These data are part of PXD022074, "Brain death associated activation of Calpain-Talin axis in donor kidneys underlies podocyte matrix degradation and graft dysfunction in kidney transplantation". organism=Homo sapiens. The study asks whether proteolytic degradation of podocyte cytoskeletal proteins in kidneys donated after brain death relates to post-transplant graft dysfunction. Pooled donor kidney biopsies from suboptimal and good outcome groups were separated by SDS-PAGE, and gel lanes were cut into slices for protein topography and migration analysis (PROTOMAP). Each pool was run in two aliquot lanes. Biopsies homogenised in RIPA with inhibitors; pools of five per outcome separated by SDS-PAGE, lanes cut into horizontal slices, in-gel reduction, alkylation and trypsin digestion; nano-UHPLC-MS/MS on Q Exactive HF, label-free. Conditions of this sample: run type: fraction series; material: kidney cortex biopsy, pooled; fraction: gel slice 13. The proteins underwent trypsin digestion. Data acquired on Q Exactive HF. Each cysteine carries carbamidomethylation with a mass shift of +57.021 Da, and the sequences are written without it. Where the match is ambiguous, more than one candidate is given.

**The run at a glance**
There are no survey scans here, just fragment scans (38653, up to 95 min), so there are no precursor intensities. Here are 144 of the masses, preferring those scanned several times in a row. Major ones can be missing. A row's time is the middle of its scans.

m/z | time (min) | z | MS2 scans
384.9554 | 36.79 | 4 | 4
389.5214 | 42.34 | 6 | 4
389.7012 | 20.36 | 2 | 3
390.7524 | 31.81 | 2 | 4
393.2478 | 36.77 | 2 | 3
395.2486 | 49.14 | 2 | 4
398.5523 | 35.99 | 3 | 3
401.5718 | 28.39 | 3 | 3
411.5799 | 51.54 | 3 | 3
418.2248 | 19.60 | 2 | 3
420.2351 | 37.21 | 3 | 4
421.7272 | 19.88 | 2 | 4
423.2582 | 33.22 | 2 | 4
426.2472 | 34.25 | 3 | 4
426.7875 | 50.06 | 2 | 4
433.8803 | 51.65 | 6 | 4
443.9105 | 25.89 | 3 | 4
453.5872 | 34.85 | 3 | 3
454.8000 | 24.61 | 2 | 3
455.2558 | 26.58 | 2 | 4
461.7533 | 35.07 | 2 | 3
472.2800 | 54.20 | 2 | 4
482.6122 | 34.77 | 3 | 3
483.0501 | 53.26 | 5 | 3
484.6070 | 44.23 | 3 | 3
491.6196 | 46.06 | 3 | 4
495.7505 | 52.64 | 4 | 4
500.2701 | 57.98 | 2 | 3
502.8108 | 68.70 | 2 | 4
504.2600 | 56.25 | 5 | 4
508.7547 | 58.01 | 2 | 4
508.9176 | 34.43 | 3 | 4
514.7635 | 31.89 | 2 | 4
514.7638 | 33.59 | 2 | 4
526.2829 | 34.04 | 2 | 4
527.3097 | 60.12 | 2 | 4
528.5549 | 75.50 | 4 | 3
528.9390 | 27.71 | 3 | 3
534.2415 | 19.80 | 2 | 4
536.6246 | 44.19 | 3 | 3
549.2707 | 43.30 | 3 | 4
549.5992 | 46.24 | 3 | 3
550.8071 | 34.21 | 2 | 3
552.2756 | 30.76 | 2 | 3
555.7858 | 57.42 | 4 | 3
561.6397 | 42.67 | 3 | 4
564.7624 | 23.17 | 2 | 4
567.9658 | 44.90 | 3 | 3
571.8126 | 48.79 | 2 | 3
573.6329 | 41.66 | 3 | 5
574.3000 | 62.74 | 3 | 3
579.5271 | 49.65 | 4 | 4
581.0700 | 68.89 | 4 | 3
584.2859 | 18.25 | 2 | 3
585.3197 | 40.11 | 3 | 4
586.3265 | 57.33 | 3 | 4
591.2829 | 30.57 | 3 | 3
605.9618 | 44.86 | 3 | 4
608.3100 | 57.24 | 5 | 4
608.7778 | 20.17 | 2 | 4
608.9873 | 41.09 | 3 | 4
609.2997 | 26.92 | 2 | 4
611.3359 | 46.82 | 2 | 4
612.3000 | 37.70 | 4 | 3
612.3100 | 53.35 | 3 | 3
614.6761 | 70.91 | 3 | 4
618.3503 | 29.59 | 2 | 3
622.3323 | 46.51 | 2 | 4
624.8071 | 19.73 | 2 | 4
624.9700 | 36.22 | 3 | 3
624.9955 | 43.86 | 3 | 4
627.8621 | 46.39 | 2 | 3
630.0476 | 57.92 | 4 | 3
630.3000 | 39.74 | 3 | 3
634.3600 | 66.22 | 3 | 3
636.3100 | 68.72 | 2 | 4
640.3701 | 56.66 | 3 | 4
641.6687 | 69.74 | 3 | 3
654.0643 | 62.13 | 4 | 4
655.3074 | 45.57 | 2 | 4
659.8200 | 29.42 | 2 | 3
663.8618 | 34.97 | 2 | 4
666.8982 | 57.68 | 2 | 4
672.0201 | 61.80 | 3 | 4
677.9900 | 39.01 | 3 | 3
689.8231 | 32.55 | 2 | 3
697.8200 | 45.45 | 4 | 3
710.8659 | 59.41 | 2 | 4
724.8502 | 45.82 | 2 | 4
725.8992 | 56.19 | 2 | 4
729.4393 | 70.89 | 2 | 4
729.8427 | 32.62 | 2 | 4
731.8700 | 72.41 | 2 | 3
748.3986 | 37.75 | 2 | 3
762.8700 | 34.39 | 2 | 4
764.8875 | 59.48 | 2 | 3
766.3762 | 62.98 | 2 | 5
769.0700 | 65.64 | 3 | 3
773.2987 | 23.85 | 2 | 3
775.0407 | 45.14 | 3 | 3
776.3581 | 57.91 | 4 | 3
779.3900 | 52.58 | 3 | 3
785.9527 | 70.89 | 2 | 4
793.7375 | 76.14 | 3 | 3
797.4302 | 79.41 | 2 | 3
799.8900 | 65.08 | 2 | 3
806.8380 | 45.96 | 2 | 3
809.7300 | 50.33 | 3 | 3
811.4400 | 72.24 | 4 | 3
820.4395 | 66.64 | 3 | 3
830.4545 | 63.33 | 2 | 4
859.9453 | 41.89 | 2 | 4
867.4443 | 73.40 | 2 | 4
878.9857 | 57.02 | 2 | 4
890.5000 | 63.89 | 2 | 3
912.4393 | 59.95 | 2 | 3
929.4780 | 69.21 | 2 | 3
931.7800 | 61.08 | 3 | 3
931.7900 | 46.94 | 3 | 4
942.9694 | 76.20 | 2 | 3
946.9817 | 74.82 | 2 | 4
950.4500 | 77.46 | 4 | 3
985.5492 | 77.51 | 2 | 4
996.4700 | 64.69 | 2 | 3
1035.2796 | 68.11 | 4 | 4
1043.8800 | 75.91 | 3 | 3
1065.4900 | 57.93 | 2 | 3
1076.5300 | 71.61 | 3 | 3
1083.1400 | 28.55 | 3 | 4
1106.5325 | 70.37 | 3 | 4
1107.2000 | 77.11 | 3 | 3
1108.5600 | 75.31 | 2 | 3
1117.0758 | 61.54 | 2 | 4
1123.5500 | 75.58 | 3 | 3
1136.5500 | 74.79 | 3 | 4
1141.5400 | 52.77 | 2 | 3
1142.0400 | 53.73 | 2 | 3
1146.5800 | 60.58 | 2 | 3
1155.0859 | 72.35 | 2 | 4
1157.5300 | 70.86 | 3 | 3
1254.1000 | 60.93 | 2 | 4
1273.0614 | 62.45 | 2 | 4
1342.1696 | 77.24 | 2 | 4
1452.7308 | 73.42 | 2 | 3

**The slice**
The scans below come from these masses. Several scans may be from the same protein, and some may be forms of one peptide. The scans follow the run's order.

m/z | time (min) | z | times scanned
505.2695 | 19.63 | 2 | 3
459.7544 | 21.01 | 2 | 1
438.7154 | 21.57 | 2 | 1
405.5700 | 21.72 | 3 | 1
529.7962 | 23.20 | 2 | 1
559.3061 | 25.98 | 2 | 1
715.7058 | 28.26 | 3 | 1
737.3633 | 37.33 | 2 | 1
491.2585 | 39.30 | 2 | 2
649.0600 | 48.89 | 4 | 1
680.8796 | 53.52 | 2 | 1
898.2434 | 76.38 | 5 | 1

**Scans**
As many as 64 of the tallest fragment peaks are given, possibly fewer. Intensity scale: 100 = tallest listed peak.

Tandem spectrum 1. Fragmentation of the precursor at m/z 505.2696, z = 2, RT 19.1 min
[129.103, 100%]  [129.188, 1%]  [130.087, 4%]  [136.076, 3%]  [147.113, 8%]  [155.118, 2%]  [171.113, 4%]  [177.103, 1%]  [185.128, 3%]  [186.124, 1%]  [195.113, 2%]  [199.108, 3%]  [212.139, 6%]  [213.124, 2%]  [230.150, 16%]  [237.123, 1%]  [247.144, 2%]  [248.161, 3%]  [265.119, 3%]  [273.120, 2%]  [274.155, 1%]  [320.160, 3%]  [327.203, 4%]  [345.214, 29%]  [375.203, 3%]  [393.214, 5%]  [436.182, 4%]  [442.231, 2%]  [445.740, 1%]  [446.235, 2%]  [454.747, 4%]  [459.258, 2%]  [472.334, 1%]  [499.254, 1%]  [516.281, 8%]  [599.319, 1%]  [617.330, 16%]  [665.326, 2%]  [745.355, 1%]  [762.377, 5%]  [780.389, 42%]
Fragment ions: 129.103 y1-H2O, 130.087 y1-NH3, 136.076 imm Y, 147.113 y1, 171.113 internal PT-CO, 199.108 internal PT, 212.139 b2-H2O, 213.124 b2-NH3, 230.150 b2, 237.123 internal YT-CO, 248.161 y2, 265.119 internal YT, 273.120 internal TGN, 327.203 y3-H2O, 345.214 y3, 375.203 b3-H2O, 393.214 b3, 436.182 internal YTGN, 442.231 y4-NH3, 445.740 y8-H2O(2+), 446.235 y8-NH3(2+), 454.747 y8(2+), 459.258 y4, 499.254 y5-NH3, 516.281 y5, 599.319 y6-H2O, 617.330 y6, 665.326 b6, 745.355 b7-NH3, 762.377 b7, 780.389 y7
Interpretation: TKYTGNPTK
Estimated probability: 99%

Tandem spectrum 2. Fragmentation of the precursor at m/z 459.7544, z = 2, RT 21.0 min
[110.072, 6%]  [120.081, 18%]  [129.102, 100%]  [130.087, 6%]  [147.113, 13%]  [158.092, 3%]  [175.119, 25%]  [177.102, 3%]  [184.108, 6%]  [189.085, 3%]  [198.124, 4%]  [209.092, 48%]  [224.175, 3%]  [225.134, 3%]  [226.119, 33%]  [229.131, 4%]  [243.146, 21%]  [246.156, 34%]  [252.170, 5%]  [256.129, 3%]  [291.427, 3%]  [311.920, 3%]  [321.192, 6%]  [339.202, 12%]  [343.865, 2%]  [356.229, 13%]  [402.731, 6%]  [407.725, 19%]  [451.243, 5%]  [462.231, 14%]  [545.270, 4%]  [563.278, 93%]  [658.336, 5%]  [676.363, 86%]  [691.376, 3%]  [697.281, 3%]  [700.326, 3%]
Fragment ions: 158.092 y1-NH3, 175.119 y1, 189.085 internal TS, 225.134 b2-H2O, 226.119 b2-NH3, 229.131 y2-NH3, 243.146 b2, 246.156 y2, 339.202 b3-NH3, 356.229 b3, 402.731 y7(2+), 451.243 precursor-NH3(2+), 462.231 y4, 545.270 y5-H2O, 563.278 y5, 676.363 y6
Interpretation: NKLTSEAR
Estimated probability: 99%

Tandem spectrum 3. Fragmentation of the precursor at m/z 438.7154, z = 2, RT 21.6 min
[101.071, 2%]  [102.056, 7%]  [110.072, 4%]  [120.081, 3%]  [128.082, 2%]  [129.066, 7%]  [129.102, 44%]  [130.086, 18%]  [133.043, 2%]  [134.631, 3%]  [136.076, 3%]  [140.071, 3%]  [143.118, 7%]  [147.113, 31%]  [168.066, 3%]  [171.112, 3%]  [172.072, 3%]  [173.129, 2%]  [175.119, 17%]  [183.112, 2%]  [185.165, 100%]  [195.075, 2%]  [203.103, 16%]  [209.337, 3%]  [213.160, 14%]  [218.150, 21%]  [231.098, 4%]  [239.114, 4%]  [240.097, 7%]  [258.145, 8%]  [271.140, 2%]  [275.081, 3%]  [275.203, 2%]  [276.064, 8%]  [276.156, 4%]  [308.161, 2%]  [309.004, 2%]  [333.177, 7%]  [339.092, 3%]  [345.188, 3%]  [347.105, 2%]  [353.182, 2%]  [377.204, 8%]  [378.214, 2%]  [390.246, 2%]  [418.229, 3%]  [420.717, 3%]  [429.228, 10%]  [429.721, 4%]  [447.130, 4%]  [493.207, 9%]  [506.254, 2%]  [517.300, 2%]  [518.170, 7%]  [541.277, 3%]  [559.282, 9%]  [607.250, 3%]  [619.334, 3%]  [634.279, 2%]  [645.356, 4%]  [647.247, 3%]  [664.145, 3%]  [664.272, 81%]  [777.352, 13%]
Fragment ions: 129.102 y1-H2O, 130.086 y1-NH3, 133.043 imm C(cam), 143.118 internal IG-CO, 147.113 y1, 171.112 internal IG, 172.072 internal GN, 185.165 a2, 213.160 b2, 218.150 y2, 275.081 internal NC, 276.064 internal CD, 333.177 y3, 447.130 internal GNCD, 493.207 y4, 607.250 y5, 647.247 y6-NH3, 664.272 y6, 777.352 y7
Interpretation: VIGNCDAK
Estimated probability: 99%

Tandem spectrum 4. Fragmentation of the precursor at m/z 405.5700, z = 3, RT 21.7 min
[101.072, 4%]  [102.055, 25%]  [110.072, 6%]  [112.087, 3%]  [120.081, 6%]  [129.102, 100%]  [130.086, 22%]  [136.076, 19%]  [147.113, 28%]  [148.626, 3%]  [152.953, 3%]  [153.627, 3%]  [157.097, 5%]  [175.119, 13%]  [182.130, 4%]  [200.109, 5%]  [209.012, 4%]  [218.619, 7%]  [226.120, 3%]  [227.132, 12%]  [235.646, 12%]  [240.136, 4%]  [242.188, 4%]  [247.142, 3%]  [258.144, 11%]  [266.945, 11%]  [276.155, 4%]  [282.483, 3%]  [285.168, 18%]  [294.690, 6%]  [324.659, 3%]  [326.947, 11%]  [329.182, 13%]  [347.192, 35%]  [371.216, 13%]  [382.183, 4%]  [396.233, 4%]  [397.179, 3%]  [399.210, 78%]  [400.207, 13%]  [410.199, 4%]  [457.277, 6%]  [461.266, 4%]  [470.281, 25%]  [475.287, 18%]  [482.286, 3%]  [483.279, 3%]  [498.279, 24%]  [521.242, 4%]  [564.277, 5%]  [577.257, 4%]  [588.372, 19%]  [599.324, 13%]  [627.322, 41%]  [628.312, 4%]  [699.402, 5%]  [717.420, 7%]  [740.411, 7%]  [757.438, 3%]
Fragment ions: 101.072 imm Q, 102.055 imm E, 112.087 imm R-NH3, 129.102 y1-H2O, 130.086 y1-NH3, 147.113 y1, 200.109 b3(2+), 242.188 internal LK, 258.144 y2-H2O, 276.155 y2, 285.168 b2, 294.690 y5(2+), 329.182 y3-H2O, 347.192 y3, 371.216 a3, 382.183 b3-NH3, 399.210 b3, 457.277 y4-H2O, 461.266 b8-H2O(2+), 470.281 a4, 475.287 y4, 498.279 b4, 588.372 y5, 599.324 a5, 627.322 b5, 699.402 y6-H2O, 717.420 y6, 740.411 b6
Interpretation: RQNVELKAEK
Estimated probability: 90%

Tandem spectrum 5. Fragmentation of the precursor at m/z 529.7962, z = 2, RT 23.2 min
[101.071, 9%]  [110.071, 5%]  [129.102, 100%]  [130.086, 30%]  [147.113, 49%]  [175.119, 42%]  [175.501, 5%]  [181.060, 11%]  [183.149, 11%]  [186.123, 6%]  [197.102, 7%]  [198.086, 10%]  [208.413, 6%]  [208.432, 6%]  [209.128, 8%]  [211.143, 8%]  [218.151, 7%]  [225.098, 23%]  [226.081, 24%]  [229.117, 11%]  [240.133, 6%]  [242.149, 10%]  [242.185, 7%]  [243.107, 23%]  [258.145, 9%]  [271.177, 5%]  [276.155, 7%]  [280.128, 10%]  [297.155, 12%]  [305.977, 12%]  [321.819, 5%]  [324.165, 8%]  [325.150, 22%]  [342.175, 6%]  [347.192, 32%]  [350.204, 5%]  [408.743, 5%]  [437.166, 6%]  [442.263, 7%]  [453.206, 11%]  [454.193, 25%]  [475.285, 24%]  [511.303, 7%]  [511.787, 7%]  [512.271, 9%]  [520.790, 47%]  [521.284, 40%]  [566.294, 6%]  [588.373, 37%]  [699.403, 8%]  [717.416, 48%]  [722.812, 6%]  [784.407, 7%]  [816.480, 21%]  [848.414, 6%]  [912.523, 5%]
Against scan 4, the neutral mass is about 156.11 Da lighter. Shared peaks include that scan's y1, y2, y3, y4, y5 and y6. Moved by the same mass: scan 4's b3 to 243.107 (b2 here), b4 to 342.175 (b3 here).
Fragment ions: 101.071 a1, 129.102 y1-H2O, 130.086 y1-NH3, 147.113 y1, 225.098 b2-H2O, 226.081 b2-NH3, 229.117 internal VE, 242.185 internal LK, 243.107 b2, 258.145 y2-H2O, 276.155 y2, 324.165 b3-H2O, 325.150 b3-NH3, 342.175 b3, 347.192 y3, 350.204 y6-H2O(2+), 408.743 y7(2+), 442.263 internal ELKA, 453.206 b4-H2O, 454.193 b4-NH3, 475.285 y4, 520.790 precursor-H2O(2+), 521.284 precursor-NH3(2+), 566.294 b5-H2O, 588.373 y5, 699.403 y6-H2O, 717.416 y6, 816.480 y7, 912.523 y8-H2O
Interpretation: QNVELKAEK
Estimated probability: 99%

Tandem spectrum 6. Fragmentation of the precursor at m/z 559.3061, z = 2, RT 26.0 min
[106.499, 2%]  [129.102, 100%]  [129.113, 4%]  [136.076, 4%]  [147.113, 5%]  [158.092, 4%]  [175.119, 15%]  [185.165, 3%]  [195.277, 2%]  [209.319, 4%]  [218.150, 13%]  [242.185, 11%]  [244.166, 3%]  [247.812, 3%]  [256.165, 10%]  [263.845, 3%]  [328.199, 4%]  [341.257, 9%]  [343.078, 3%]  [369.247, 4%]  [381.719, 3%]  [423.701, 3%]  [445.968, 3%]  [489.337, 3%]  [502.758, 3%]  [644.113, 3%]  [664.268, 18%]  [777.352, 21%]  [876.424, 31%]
Against scan 3, the neutral mass is about 241.18 Da heavier. Shared peaks include that scan's y1, y2, y6 and y7.
Fragment ions: 129.102 y1-H2O, 147.113 y1, 218.150 y2, 242.185 b2, 341.257 b3, 502.758 y9(2+), 664.268 y6, 777.352 y7, 876.424 y8
Interpretation: IKVIGNCDAK
Estimated probability: 99%

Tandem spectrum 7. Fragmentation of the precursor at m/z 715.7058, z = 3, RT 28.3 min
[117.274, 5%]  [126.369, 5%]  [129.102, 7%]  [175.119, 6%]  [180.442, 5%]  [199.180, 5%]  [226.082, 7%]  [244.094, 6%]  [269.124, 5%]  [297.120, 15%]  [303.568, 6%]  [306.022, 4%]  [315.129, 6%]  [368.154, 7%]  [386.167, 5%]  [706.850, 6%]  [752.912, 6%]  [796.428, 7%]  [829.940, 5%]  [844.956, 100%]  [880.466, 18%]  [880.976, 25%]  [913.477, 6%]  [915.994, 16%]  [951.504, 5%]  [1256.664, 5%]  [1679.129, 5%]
Fragment ions: 175.119 y1, 226.082 b2-H2O, 244.094 b2, 297.120 b3-H2O, 315.129 b3, 368.154 b4-H2O, 386.167 b4, 752.912 y14(2+), 796.428 y15(2+), 844.956 y16(2+), 880.466 y17(2+), 913.477 y8, 915.994 y18(2+), 951.504 y19(2+)
Interpretation: ENAAAPSPVRAPAPSPAKEER
Estimated probability: 90%

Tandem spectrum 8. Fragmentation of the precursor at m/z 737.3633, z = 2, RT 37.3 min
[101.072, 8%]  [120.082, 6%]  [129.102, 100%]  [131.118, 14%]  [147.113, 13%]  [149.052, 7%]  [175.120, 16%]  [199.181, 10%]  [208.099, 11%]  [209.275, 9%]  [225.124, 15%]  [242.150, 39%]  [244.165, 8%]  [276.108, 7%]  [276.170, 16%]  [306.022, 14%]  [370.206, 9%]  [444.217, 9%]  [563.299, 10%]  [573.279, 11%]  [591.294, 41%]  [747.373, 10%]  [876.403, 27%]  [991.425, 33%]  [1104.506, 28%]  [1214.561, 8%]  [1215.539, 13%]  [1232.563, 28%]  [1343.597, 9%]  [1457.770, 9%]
Fragment ions: 101.072 imm Q, 175.120 y1, 225.124 b2-NH3, 242.150 b2, 370.206 b3, 747.373 y6, 876.403 y7, 991.425 y8, 1104.506 y9, 1214.561 y10-H2O, 1215.539 y10-NH3, 1232.563 y10, 1343.597 y11-NH3
Interpretation: LQQLDEENSELR
Estimated probability: 99%

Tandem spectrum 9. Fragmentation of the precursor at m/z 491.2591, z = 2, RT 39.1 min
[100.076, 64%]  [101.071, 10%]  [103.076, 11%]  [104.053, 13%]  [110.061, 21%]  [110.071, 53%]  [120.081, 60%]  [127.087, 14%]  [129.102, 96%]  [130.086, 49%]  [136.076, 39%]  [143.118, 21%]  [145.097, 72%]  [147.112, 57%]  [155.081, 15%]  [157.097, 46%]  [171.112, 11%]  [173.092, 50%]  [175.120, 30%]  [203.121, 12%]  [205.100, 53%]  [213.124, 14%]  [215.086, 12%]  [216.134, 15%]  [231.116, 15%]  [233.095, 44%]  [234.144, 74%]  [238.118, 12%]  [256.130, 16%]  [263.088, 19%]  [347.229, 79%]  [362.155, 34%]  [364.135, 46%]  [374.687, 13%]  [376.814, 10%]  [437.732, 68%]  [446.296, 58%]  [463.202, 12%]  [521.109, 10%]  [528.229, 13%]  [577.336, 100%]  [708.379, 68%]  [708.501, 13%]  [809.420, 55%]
Fragment ions: 104.053 imm M, 129.102 y1-H2O, 130.086 y1-NH3, 145.097 a2, 147.112 y1, 155.081 b2-H2O, 173.092 b2, 203.121 internal MV-CO, 205.100 internal TM-CO, 215.086 internal TM-H2O, 216.134 y2-H2O, 231.116 internal MV, 233.095 internal TM, 234.144 y2, 256.130 b3-H2O, 263.088 internal MM, 347.229 y3, 362.155 internal MMV, 364.135 internal TMM, 446.296 y4, 463.202 internal TMMV, 577.336 y5, 708.379 y6, 809.420 y7
Interpretation: ATTMMVLSK
Estimated probability: 99%

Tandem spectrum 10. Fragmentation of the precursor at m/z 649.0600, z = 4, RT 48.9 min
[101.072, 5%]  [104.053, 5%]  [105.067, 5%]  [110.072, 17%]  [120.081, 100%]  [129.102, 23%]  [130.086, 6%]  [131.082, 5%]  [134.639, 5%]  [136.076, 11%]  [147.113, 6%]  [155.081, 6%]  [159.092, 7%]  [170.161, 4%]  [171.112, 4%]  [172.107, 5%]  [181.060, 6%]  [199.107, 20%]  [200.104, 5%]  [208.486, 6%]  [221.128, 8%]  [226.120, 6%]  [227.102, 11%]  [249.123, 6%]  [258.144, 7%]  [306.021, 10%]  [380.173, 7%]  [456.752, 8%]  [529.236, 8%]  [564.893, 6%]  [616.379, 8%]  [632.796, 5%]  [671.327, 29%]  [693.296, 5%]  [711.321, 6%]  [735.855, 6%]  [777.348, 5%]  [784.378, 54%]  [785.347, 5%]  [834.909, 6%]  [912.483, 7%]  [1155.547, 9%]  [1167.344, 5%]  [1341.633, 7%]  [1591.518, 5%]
Fragment ions: 101.072 a1, 110.072 imm H, 120.081 imm F, 129.102 y1-H2O, 130.086 y1-NH3, 147.113 y1, 159.092 imm W, 171.112 internal TP-CO, 172.107 a2, 199.107 internal TP, 200.104 b2, 221.128 internal FT-CO, 227.102 internal PE, 249.123 internal FT, 258.144 y2-H2O, 456.752 y7(2+), 529.236 b5, 671.327 y11(2+), 735.855 y12(2+), 777.348 b7, 784.378 y13(2+), 834.909 y14(2+), 912.483 y7, 1341.633 y11
Interpretation: QASQNFTFTPEWGADLRTEHEK via the M+1 peak
Estimated probability: 90%

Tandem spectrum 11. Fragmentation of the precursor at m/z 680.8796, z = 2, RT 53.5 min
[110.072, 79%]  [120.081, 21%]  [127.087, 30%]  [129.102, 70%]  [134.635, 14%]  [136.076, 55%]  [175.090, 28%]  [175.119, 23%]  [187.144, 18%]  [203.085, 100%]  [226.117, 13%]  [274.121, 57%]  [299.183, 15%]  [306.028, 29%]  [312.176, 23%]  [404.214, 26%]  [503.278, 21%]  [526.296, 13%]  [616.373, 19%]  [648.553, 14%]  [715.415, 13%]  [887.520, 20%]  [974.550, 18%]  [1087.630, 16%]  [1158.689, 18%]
Fragment ions: 175.090 a2, 175.119 y1, 203.085 b2, 274.121 b3, 887.520 y7, 974.550 y8, 1087.630 y9
Interpretation: MAALSGVRWLTR
Estimated probability: 90%

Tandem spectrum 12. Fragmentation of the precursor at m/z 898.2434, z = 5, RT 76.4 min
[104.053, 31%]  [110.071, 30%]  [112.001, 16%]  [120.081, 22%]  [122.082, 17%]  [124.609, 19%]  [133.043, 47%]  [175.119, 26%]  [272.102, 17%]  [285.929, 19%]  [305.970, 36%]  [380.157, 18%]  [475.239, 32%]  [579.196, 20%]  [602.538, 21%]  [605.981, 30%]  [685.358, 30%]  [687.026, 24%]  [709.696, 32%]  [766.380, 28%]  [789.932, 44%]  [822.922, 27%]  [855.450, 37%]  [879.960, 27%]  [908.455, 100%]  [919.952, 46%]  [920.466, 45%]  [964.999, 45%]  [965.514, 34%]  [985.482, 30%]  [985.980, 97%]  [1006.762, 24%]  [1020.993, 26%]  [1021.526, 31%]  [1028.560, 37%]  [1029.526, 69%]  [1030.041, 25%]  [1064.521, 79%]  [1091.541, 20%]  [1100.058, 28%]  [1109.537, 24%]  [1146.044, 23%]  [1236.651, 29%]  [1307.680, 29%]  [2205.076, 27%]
Fragment ions: 104.053 imm M, 110.071 imm H, 133.043 a1, 175.119 y1, 475.239 y3, 605.981 b15(3+), 766.380 b12(2+), 789.932 y15(2+), 822.922 b13(2+), 855.450 y16(2+), 879.960 b14(2+), 908.455 b15(2+), 919.952 y17(2+), 964.999 b16(2+), 985.482 y18(2+), 1020.993 y19(2+), 1028.560 y9, 1029.526 b17(2+), 1064.521 y20(2+), 1091.541 y21-NH3(2+), 1100.058 y21(2+), 1109.537 b18(2+), 1236.651 y11, 1307.680 y12
Interpretation: CPSIILHDRLYYLNGIECAASAMEMSAIAAHNAALLAYHR
Estimated probability: 90%

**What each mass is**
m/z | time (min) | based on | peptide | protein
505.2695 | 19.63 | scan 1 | TKYTGNPTK | PCYOX1
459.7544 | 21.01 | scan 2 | NKLTSEAR | MNDA
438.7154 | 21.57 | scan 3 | VIGNCDAK | NARS2
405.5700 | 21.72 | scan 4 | RQNVELKAEK | NARS2
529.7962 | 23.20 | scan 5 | QNVELKAEK | NARS2
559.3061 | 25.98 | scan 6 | IKVIGNCDAK | NARS2
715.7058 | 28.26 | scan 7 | ENAAAPSPVRAPAPSPAKEER | PALM
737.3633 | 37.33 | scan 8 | LQQLDEENSELR | RAB11FIP3
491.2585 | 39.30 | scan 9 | ATTMMVLSK | NARS2
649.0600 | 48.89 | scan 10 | QASQNFTFTPEWGADLRTEHEK via the M+1 peak | NARS2
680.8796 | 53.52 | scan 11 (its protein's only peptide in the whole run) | MAALSGVRWLTR | IDH3B (rests on one peptide)
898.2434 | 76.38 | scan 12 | CPSIILHDRLYYLNGIECAASAMEMSAIAAHNAALLAYHR | PCYOX1

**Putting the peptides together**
- Scans 1 and 12: 2 peptides of Prenylcysteine oxidase 1 (PCYOX1, Q9UHG3). These scans cover residues 283-291 and 445-484 of its 505 residues.
- Scans 3, 4, 5, 6, 9 and 10: 6 peptides of Asparaginyl-tRNA synthetase (NARS2, Q96I59). These scans cover residues 105-124, 282-290 and 332-353 of its 477 residues.